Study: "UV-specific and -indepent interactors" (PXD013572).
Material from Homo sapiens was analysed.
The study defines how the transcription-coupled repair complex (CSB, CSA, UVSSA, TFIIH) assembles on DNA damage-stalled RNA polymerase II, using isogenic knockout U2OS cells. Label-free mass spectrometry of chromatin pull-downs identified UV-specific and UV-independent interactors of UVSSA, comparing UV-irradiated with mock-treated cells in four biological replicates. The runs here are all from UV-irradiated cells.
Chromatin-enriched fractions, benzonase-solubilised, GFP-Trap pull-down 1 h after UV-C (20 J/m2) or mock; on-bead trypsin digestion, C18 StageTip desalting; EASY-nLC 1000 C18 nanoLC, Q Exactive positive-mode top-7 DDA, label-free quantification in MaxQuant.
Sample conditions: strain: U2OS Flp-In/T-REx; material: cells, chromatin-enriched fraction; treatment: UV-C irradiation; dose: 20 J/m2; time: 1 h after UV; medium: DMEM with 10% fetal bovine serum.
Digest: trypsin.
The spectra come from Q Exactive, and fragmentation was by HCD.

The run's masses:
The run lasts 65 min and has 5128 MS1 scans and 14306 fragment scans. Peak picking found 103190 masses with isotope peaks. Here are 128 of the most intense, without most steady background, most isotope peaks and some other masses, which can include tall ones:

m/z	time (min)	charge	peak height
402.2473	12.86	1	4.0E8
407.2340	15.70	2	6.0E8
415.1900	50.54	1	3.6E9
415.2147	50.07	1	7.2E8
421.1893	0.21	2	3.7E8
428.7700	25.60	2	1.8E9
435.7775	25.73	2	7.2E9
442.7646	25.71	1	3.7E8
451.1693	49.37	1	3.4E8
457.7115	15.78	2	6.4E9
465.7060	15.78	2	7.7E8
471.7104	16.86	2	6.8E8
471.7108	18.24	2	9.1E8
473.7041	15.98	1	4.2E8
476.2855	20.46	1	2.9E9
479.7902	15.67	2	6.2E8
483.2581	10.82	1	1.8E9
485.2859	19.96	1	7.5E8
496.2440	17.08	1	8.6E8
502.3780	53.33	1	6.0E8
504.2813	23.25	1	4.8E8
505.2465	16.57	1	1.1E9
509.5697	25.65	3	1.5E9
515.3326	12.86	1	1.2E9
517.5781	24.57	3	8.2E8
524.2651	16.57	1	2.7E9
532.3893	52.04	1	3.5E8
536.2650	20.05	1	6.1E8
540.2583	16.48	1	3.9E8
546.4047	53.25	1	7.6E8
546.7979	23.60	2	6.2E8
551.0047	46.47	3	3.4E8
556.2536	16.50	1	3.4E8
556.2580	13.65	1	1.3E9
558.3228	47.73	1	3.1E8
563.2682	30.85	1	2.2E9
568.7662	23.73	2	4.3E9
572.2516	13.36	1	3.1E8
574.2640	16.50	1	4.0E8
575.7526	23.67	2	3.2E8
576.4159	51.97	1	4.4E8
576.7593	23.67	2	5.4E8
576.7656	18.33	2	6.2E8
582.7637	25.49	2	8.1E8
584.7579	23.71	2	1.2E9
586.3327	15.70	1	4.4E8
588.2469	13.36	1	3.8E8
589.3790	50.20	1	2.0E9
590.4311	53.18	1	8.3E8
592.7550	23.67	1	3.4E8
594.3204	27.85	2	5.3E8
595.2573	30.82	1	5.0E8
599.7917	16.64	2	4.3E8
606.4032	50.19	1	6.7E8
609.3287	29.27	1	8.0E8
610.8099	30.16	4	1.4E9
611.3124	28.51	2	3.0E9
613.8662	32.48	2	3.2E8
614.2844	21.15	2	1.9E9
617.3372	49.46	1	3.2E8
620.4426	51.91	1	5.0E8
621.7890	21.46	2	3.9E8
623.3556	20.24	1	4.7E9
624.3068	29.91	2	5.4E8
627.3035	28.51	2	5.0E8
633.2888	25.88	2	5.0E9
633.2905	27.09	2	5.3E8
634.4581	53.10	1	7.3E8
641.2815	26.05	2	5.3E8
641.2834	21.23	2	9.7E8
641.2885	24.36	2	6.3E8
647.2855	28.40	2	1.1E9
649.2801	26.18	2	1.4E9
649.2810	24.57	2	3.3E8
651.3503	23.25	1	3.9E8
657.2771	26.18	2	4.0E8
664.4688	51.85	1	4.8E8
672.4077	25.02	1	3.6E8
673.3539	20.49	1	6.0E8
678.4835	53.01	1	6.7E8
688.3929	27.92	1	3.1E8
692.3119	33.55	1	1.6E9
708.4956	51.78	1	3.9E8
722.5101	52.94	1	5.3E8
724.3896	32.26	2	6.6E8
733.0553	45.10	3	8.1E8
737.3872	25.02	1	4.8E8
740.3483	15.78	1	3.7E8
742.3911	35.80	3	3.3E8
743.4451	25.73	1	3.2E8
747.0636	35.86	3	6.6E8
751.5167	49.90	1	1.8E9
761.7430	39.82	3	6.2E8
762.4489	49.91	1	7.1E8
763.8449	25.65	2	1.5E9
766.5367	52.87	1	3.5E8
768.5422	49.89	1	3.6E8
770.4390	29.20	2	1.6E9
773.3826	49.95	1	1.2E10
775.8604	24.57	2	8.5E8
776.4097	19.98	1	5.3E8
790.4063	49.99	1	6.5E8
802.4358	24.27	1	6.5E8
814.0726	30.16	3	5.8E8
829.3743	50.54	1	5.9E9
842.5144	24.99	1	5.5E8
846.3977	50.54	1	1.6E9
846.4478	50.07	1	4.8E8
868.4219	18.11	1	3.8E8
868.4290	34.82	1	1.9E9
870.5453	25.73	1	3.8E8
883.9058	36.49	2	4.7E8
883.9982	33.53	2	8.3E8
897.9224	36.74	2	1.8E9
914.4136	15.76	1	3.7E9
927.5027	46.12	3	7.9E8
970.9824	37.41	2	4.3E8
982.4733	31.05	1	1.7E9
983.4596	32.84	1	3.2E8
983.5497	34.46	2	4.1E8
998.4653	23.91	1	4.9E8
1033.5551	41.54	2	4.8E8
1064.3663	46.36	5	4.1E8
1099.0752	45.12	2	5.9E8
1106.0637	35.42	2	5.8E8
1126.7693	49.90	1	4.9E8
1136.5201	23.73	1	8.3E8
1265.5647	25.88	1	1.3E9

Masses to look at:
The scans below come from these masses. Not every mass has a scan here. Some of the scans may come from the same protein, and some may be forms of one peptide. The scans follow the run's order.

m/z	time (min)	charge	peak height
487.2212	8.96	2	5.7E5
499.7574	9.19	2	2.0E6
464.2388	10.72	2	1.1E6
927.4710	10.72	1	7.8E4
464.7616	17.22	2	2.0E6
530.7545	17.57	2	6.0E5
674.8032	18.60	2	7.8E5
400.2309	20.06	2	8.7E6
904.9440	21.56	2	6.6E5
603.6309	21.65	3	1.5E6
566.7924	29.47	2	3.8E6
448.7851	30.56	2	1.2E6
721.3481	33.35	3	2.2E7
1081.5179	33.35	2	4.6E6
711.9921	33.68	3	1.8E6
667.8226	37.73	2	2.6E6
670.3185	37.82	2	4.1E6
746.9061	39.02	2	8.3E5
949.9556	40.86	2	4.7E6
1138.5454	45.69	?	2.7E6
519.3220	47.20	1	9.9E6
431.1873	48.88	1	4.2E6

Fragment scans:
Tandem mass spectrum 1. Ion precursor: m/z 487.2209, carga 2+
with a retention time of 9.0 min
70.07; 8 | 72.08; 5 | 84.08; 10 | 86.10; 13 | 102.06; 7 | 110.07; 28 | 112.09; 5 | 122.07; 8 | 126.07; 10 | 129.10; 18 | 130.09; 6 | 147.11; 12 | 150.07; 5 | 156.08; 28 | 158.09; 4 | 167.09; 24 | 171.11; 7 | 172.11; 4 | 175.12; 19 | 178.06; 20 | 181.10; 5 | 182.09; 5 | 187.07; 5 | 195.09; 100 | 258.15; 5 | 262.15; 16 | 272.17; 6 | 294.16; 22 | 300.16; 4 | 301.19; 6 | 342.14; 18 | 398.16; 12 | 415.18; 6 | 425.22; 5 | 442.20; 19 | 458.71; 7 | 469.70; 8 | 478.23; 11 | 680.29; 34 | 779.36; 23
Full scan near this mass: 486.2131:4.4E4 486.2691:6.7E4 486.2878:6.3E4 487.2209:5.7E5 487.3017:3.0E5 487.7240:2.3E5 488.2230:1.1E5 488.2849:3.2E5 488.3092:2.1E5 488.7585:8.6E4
Peak assignments: 175.12: y1+ +R, 262.15: y2+ +S, 478.23: y4+ +SE, 680.29: y6+ +SD, 779.36: y7+ +V, 458.71: y8++ +H, 195.09: b2+ +GH, 294.16: b3+ +V, 158.09: y1-NH3+, 182.09: b4-H2O++, 167.09: a2+, 72.08: immonium V, 102.06: immonium E, 110.07: immonium H, 112.09: immonium R-NH3
Candidate: GHVSDSESR
Estimated probability: 90%
Source protein: Junctional cadherin 5-associated protein (JCAD, Q9P266)

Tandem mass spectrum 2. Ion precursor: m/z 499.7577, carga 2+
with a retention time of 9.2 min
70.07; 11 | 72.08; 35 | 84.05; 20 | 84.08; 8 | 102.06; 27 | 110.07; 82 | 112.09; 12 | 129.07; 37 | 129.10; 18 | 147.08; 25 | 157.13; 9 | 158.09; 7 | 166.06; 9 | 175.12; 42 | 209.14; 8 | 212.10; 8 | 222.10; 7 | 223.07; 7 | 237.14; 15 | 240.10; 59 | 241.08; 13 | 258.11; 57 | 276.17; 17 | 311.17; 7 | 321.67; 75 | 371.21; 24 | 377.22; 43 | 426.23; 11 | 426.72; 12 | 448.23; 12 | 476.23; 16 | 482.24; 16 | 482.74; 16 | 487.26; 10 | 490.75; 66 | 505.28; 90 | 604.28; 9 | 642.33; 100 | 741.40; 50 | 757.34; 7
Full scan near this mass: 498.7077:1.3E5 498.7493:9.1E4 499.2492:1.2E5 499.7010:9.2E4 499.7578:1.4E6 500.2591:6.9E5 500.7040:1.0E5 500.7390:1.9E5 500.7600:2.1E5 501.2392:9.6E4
Peak assignments: 175.12: y1+ +R, 276.17: y2+ +T, 377.22: y3+ +T, 505.28: y4+ +Q, 642.33: y5+ +H, 321.67: y5++, 741.40: y6+ +V, 371.21: y6++, 258.11: b2+ +EQ, 158.09: y1-NH3+, 487.26: y4-H2O+, 426.23: y7-H2O++, 426.72: y7-NH3++, 240.10: b2-H2O+, 241.08: b2-NH3+, 476.23: b4-H2O+, 604.28: b5-H2O+, 102.06: a1+, 490.75: precursor-H2O++, 209.14: internal VH-CO, 237.14: internal VH, 72.08: immonium V, 84.05: immonium E-H2O, 110.07: immonium H, 112.09: immonium R-NH3
Candidate: EQVHQTTR
Estimated probability: 99%
Source protein: Keratin, type I cytoskeletal 17 (KRT17, Q04695) (or a close relative), a common contaminant

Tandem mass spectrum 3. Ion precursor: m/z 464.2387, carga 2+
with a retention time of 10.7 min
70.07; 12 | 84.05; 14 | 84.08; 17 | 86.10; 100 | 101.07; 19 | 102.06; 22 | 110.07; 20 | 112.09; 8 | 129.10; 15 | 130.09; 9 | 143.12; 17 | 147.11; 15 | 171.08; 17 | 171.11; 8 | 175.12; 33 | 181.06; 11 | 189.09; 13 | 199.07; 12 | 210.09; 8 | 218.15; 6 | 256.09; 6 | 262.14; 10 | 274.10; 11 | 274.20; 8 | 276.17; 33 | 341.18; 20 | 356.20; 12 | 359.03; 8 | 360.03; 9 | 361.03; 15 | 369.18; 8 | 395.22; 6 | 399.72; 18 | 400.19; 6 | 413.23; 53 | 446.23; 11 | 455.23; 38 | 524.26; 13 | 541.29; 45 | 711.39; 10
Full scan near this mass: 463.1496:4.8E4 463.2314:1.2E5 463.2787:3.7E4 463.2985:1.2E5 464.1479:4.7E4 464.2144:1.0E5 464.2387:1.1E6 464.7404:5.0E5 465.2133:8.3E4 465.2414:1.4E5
Peak assignments: 175.12: y1+ +R, 276.17: y2+ +T, 413.23: y3+ +H, 541.29: y4+ +Q, 711.39: y6+ +GL, 356.20: y6++, 399.72: y7++ +S, 274.10: b3+ +ESG, 395.22: y3-H2O+, 524.26: y4-NH3+, 262.14: y4-H2O++, 199.07: b2-H2O+, 256.09: b3-H2O+, 369.18: b4-H2O+, 102.06: a1+, 189.09: a2+, 455.23: precursor-H2O++, 143.12: internal GL-CO, 171.11: internal GL, 84.05: immonium E-H2O, 86.10: immonium L/I, 101.07: immonium Q, 110.07: immonium H, 112.09: immonium R-NH3
Candidate: ESGLQHTR
Estimated probability: 99%
Source protein: Plakophilin-2 (PKP2, Q99959)

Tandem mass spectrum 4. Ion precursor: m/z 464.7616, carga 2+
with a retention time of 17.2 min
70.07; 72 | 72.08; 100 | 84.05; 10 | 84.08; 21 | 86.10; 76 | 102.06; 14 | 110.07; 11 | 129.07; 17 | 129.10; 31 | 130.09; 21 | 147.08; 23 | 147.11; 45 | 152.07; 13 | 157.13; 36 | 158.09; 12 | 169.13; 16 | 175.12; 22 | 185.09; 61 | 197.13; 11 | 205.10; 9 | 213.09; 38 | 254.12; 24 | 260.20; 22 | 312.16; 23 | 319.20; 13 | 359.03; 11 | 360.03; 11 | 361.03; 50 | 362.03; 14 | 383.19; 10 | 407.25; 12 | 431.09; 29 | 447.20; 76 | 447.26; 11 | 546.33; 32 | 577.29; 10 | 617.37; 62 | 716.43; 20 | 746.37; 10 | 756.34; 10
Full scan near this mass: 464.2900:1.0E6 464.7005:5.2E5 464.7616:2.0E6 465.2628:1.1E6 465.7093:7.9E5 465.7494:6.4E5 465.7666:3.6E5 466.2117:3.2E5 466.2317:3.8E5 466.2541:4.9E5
Peak assignments: 147.11: y1+ +K, 319.20: y3+ +TA, 447.26: y4+ +Q, 546.33: y5+ +V, 617.37: y6+ +A, 716.43: y7+ +V, 407.25: y8++ +P, 213.09: b2+ +DP, 312.16: b3+ +V, 383.19: b4+ +A, 129.10: y1-H2O+, 130.09: y1-NH3+, 185.09: a2+, 169.13: internal PV-CO, 197.13: internal PV, 70.07: immonium P, 72.08: immonium V, 84.05: immonium Q-NH3, 84.08: immonium K-NH3
Candidate: DPVAVQTAK
Estimated probability: 99%
Source protein: Serine/threonine-protein kinase VRK2 (VRK2, Q86Y07)

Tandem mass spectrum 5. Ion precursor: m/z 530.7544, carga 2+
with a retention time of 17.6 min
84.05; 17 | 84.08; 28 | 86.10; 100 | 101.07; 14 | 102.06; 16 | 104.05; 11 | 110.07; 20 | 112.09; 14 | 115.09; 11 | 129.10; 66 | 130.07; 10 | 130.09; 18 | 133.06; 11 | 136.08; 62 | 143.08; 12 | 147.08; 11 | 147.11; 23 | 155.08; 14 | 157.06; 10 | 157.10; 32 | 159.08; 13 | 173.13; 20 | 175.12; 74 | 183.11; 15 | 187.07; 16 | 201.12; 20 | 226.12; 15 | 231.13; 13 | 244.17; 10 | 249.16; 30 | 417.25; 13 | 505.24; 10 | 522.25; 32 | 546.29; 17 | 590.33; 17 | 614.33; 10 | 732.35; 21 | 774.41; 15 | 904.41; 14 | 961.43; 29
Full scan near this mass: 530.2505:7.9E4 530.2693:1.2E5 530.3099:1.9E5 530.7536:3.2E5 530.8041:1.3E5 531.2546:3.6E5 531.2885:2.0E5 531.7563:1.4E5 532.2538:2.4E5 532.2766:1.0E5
Peak assignments: 175.12: y1+ +R, 417.25: y3+ +IE, 546.29: y4+ +E, 732.35: y6+ +GE, 904.41: y8+ +GD, 961.43: y9+ +G, 157.10: b2+ +VG, 129.10: a2+, 159.08: internal GE-CO, 187.07: internal GE, 84.05: immonium E-H2O, 86.10: immonium L/I, 102.06: immonium E, 112.09: immonium R-NH3
Candidate: VGGDGEEIER
Estimated probability: 99%
Source protein: Nuclear pore complex protein Nup155 (NUP155, O75694)

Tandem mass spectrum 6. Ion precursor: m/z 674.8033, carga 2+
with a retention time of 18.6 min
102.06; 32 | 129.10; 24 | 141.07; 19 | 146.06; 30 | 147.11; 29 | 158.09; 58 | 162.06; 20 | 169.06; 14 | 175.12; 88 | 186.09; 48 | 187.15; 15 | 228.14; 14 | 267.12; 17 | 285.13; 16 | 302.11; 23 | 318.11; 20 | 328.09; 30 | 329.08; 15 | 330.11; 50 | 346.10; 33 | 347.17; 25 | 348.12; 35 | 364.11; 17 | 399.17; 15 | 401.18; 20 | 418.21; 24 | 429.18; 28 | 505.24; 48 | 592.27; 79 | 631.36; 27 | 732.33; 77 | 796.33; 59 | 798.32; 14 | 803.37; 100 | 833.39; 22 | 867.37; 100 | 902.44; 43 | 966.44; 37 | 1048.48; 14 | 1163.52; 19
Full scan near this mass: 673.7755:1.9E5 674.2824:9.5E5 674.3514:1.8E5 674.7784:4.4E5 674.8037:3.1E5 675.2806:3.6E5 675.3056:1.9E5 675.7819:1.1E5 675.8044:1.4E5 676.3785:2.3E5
Peak assignments: 147.11: y1+ +K, 833.39: y7+, 1048.48: y9+ +SQ, 1163.52: y10+ +D, 186.09: b2+ +NA, 129.10: y1-H2O+, 169.06: b2-NH3+, 158.09: a2+, 102.06: immonium E
Candidate: NADSQEDAEELK
Estimated probability: 90%
Source protein: Junctional cadherin 5-associated protein (JCAD, Q9P266)

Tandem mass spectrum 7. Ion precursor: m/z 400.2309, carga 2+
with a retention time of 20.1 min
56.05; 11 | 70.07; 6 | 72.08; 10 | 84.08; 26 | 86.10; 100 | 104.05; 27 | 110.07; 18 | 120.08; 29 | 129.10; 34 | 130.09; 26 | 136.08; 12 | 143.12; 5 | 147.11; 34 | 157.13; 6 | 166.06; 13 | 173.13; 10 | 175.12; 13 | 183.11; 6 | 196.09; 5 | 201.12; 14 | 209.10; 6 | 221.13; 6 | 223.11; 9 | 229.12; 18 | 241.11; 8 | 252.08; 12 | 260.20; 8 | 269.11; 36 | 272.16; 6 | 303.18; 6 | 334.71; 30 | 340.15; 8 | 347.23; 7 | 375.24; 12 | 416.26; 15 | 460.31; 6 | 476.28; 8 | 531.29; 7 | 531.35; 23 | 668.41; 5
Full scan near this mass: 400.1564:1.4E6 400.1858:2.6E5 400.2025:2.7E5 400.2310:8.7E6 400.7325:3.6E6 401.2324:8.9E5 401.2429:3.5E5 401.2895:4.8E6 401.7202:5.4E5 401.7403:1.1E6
Peak assignments: 147.11: y1+ +K, 260.20: y2+ +L, 347.23: y3+ +S, 460.31: y4+ +L, 531.35: y5+ +A, 668.41: y6+ +H, 334.71: y6++, 269.11: b2+ +MH, 340.15: b3+ +A, 129.10: y1-H2O+, 130.09: y1-NH3+, 241.11: a2+, 173.13: internal LS-CO, 183.11: internal LS-H2O, 201.12: internal LS, 209.10: internal HA, 272.16: internal ALS, 84.08: immonium K-NH3, 86.10: immonium L/I, 104.05: immonium M, 110.07: immonium H
Candidate: MHALSLK
Estimated probability: 99%
Source protein: Nuclear pore complex protein Nup155 (NUP155, O75694)

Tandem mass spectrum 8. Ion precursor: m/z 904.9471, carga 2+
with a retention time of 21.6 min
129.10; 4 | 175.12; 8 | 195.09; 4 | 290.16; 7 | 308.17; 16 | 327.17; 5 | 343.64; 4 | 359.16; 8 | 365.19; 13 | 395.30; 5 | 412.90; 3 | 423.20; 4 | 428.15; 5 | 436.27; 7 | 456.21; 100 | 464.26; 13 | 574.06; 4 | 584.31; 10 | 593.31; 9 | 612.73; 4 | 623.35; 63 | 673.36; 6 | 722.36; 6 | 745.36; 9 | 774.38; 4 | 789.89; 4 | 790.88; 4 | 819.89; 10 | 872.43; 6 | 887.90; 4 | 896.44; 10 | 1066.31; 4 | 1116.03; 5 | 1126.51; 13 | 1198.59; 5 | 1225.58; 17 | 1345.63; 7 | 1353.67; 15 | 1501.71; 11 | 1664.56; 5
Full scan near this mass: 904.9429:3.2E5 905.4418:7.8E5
Peak assignments: 359.16: y3+ +PNE, 456.21: y4+ +P, 584.31: y5+ +K, 1501.71: y14+, 819.89: y15++ +H, 308.17: b3+ +AVH, 365.19: b4+ +G, 464.26: b5+ +V, 593.31: b6+ +E, 722.36: b7+ +E, 1126.51: b11+, 1225.58: b12+ +V, 1353.67: b13+ +K, 290.16: b3-H2O+, 436.27: a5+, 195.09: internal HG, 423.20: internal HGVE
Candidate: AVHGVEETSSEVKPPNE
Estimated probability: 99%
Source protein: UPF0461 protein C5orf24 (C5orf24, Q7Z6I8)

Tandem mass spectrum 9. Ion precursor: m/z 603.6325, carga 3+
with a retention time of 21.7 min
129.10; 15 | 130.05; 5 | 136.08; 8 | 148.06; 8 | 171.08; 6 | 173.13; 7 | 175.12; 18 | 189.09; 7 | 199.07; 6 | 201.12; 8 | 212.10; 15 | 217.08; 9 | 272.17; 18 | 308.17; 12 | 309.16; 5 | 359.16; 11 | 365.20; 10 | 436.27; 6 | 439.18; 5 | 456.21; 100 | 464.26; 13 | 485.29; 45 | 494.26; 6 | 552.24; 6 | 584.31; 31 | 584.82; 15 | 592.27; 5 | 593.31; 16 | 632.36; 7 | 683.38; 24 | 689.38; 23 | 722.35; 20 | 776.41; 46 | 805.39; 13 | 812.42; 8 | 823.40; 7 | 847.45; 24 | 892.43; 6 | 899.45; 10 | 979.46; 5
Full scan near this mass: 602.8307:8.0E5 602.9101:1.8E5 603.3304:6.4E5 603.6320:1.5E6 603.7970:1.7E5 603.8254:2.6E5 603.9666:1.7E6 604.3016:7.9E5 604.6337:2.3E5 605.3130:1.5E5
Same neutral mass as scan 8, in a different charge state and at about the same time. Shared peaks include scan 8's b3+, b4+, b5+, b6+, b7+, y3+, y4+ and y5+.
Peak assignments: 148.06: y1+ +E, 359.16: y3+ +PN, 456.21: y4+ +P, 584.31: y5+ +K, 683.38: y6+ +V, 812.42: y7+ +E, 899.45: y8+ +S, 308.17: b3+ +AVH, 365.20: b4+ +G, 464.26: b5+ +V, 593.31: b6+ +E, 722.35: b7+ +E, 823.40: b8+ +T, 130.05: y1-H2O+, 439.18: y4-NH3+, 805.39: b8-H2O+, 892.43: b9-H2O+, 979.46: b10-H2O+, 436.27: a5+, 171.08: internal TS-H2O, 189.09: internal TS, 199.07: internal SE-H2O, 212.10: internal PN, 217.08: internal SE, 309.16: internal PPN
Candidate: AVHGVEETSSEVKPPNE
Estimated probability: 99%
Source protein: UPF0461 protein C5orf24 (C5orf24, Q7Z6I8)

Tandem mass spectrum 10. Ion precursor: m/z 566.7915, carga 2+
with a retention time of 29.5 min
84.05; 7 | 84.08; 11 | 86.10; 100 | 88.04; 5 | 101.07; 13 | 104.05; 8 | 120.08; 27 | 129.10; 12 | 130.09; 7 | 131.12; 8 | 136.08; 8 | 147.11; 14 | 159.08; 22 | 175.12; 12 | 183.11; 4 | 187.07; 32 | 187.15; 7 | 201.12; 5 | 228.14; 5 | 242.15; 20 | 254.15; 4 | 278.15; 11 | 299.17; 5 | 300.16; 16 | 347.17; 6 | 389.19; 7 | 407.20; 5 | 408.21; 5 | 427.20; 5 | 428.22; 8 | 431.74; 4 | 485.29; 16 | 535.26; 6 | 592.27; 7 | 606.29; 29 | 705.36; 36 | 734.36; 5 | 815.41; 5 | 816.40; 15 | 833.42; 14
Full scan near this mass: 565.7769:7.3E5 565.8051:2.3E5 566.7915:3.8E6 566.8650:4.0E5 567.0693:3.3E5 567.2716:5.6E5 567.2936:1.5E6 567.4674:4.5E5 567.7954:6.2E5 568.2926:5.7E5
Peak assignments: 147.11: y1+ +K, 278.15: y2+ +M, 407.20: y3+ +E, 535.26: y4+ +Q, 606.29: y5+ +A, 705.36: y6+ +V, 833.42: y7+ +Q, 187.07: b2+ +DA, 300.16: b3+ +L, 428.22: b4+ +Q, 129.10: y1-H2O+, 130.09: y1-NH3+, 389.19: y3-H2O+, 815.41: y7-H2O+, 816.40: y7-NH3+, 408.21: y7-H2O++, 88.04: a1+, 159.08: a2+, 228.14: internal QV, 242.15: internal LQ, 299.17: internal QVA, 84.05: immonium E-H2O, 84.08: immonium K-NH3, 86.10: immonium L/I, 101.07: immonium Q, 104.05: immonium M
Candidate: DALQVAQEMK
Estimated probability: 99%
Source protein: Ras-related protein Rab-34 (RAB34, Q9BZG1)

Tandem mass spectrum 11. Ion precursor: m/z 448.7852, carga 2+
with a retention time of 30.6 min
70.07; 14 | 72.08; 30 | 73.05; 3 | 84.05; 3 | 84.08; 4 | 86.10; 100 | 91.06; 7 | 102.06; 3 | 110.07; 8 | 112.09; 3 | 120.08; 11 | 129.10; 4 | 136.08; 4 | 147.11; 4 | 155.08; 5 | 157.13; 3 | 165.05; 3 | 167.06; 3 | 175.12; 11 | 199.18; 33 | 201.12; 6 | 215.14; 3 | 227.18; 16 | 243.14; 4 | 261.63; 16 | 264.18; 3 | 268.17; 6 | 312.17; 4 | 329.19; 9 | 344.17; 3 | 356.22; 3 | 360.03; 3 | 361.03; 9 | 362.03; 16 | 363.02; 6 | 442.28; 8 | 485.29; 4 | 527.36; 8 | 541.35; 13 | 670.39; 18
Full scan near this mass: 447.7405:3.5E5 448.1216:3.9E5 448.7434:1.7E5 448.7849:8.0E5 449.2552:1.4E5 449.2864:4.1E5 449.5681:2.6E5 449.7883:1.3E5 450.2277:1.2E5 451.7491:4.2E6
Peak assignments: 175.12: y1+ +R, 329.19: y3+ +PG, 442.28: y4+ +L, 541.35: y5+ +V, 670.39: y6+ +E, 227.18: b2+ +IL, 356.22: b3+ +E, 312.17: y3-NH3+, 199.18: a2+, 155.08: internal PG, 215.14: internal LE-CO, 243.14: internal LE, 268.17: internal LPG, 70.07: immonium P, 72.08: immonium V, 84.05: immonium E-H2O, 86.10: immonium L/I, 102.06: immonium E, 112.09: immonium R-NH3
Candidate: ILEVLPGR
Estimated probability: 99%
Source protein: rRNA methyltransferase 2, mitochondrial (MRM2, Q9UI43)

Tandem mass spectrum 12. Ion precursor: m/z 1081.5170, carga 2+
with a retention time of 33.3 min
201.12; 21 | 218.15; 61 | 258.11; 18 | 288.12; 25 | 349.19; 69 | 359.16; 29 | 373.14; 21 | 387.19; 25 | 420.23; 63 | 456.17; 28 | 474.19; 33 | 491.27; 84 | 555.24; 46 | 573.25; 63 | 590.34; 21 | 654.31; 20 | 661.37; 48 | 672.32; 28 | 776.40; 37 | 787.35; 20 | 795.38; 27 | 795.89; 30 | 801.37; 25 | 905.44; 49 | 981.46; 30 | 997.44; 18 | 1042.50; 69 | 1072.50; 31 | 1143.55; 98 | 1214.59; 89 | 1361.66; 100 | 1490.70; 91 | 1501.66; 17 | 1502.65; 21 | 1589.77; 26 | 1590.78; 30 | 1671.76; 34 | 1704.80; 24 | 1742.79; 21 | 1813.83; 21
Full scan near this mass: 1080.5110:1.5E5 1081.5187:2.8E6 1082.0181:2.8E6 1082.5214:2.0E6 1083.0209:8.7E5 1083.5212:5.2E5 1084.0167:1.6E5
Peak assignments: 218.15: y2+ +AK, 349.19: y3+ +M, 420.23: y4+ +A, 491.27: y5+ +A, 590.34: y6+ +V, 661.37: y7+ +A, 776.40: y8+ +D, 905.44: y9+ +E, 1042.50: y10+ +H, 1143.55: y11+ +T, 1214.59: y12+ +A, 1361.66: y13+ +F, 1490.70: y14+ +E, 1589.77: y15+ +V, 795.38: y15++, 1704.80: y16+ +D, 981.46: y19++ +GEA, 201.12: b2+ +VT, 387.19: b4+ +GE, 573.25: b6+ +AD, 672.32: b7+ +V, 801.37: b8+ +E, 1501.66: b14+, 1671.76: b16+ +AV, 1742.79: b17+ +A, 1813.83: b18+ +A, 555.24: b6-H2O+, 654.31: b7-H2O+, 1072.50: precursor-H2O++, 258.11: internal GEA, 288.12: internal TGE, 359.16: internal TGEA, 373.14: internal GEAD, 795.89: y15++ 13C, 1502.65: b14+ 13C, 1590.78: y15+ 13C
Candidate: VTGEADVEFATHEDAVAAMAK
Estimated probability: 99%
Source protein: Heterogeneous nuclear ribonucleoprotein H2 (HNRNPH2, P55795)

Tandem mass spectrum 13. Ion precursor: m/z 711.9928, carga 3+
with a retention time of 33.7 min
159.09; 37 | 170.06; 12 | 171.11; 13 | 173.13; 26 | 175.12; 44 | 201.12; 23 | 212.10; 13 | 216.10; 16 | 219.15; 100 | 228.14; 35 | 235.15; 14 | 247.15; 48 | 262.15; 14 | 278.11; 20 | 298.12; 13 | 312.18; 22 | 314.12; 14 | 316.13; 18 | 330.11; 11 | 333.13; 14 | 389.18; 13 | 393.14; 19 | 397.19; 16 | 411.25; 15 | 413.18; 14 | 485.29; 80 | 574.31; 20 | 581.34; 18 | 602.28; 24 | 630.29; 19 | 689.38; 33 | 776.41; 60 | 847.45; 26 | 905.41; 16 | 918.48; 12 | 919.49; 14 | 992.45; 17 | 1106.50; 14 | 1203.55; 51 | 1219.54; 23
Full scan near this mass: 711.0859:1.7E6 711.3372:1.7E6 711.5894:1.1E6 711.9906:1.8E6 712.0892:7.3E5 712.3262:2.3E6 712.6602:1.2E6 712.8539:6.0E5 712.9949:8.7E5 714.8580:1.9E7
Peak assignments: -
Candidate: none found

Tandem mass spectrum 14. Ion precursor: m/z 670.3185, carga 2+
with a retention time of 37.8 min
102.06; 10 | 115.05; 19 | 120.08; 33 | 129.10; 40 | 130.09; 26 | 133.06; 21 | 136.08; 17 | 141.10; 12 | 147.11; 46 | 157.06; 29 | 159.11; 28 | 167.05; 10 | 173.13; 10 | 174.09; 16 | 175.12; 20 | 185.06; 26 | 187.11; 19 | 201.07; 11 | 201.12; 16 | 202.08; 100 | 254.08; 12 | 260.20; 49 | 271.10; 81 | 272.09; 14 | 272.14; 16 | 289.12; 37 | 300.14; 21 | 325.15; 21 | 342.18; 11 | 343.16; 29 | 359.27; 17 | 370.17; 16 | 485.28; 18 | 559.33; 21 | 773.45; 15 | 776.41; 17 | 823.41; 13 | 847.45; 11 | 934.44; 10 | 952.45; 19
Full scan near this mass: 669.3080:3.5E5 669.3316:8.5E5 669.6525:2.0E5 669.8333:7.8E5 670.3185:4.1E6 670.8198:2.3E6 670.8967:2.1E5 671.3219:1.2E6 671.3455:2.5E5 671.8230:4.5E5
Peak assignments: 147.11: y1+ +K, 260.20: y2+ +L, 359.27: y3+ +V, 823.41: y6+ +MDW[+31.9898], 952.45: y7+ +E, 202.08: b2+ +SN, 289.12: b3+ +S, 129.10: y1-H2O+, 130.09: y1-NH3+, 559.33: y4-H2O+, 934.44: y7-H2O+, 185.06: b2-NH3+, 271.10: b3-H2O+, 272.09: b3-NH3+, 370.17: b4-H2O+, 174.09: a2+, 159.11: internal SV-CO, 187.11: internal SV, 102.06: immonium E
Candidate: SNSVEMDW[+31.9898]VLK
Estimated probability: 50%
Other candidates: SNSVEM[+31.9898]DWVLK [40%]
The site of the modification is ambiguous.
Source protein: Heterogeneous nuclear ribonucleoprotein H2 (HNRNPH2, P55795)

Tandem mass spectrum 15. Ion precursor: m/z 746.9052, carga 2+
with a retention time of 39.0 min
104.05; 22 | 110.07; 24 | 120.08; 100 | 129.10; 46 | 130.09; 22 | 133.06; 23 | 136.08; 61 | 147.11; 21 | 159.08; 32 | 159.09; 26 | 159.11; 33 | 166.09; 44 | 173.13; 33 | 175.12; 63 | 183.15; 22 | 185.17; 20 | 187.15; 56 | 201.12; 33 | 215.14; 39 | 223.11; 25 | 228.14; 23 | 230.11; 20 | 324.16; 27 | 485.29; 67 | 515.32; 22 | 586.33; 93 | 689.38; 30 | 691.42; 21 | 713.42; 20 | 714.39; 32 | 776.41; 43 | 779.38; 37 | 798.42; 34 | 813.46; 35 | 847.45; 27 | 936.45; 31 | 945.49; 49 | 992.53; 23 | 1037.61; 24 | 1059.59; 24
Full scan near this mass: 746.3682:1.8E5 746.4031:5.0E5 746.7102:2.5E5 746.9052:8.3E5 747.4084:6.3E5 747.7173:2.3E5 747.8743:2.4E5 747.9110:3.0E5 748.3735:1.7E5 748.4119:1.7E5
Peak assignments: -
Candidate: no reliable match

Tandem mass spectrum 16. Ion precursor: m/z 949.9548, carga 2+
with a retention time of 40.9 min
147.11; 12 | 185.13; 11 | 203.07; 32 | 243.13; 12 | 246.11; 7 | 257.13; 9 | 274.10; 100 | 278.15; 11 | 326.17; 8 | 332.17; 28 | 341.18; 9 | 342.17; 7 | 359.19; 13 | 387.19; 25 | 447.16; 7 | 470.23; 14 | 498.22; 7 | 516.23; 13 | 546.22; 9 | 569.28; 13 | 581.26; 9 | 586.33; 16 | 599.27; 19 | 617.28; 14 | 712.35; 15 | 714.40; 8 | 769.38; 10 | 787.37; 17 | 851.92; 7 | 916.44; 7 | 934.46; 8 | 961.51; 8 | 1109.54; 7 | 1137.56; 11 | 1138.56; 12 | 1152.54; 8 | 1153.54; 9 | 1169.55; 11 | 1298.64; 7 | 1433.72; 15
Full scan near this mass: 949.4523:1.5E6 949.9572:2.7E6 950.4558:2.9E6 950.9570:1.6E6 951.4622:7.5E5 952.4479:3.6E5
Peak assignments: -
Candidate: unidentified

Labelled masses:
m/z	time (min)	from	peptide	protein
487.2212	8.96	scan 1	GHVSDSESR	JCAD
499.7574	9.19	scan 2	EQVHQTTR	KRT17 (or a close relative), a contaminant
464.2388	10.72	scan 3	ESGLQHTR	PKP2
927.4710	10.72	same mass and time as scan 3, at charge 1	ESGLQHTR	PKP2
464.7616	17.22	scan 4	DPVAVQTAK	VRK2
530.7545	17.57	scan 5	VGGDGEEIER	NUP155
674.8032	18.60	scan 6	NADSQEDAEELK	JCAD
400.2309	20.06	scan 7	MHALSLK	NUP155
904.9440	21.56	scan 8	AVHGVEETSSEVKPPNE	C5orf24
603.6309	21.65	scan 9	AVHGVEETSSEVKPPNE	C5orf24
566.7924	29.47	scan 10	DALQVAQEMK	RAB34
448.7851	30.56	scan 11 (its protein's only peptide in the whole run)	ILEVLPGR	MRM2 (rests on one peptide)
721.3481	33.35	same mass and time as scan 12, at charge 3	VTGEADVEFATHEDAVAAMAK	HNRNPH2
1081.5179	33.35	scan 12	VTGEADVEFATHEDAVAAMAK	HNRNPH2
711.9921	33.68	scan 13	unknown	-
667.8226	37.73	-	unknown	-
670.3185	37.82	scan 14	SNSVEMDW[+31.9898]VLK (site uncertain)	HNRNPH2
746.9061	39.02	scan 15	unknown	-
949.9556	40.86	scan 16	unknown	-
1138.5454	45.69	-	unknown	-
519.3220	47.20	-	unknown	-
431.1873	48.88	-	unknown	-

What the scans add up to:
- Scans 1 and 6: 2 peptides of Junctional cadherin 5-associated protein (JCAD, Q9P266). These scans cover residues 64-72 and 1278-1289 of its 1359 residues.
- Scans 5 and 7: 2 peptides of Nuclear pore complex protein Nup155 (NUP155, O75694). These scans cover residues 528-537 and 1241-1247 of its 1391 residues.
- Scans 12 and 14: 2 peptides of Heterogeneous nuclear ribonucleoprotein H2 (HNRNPH2, P55795). These scans cover residues 88-98 and 327-347 of its 449 residues.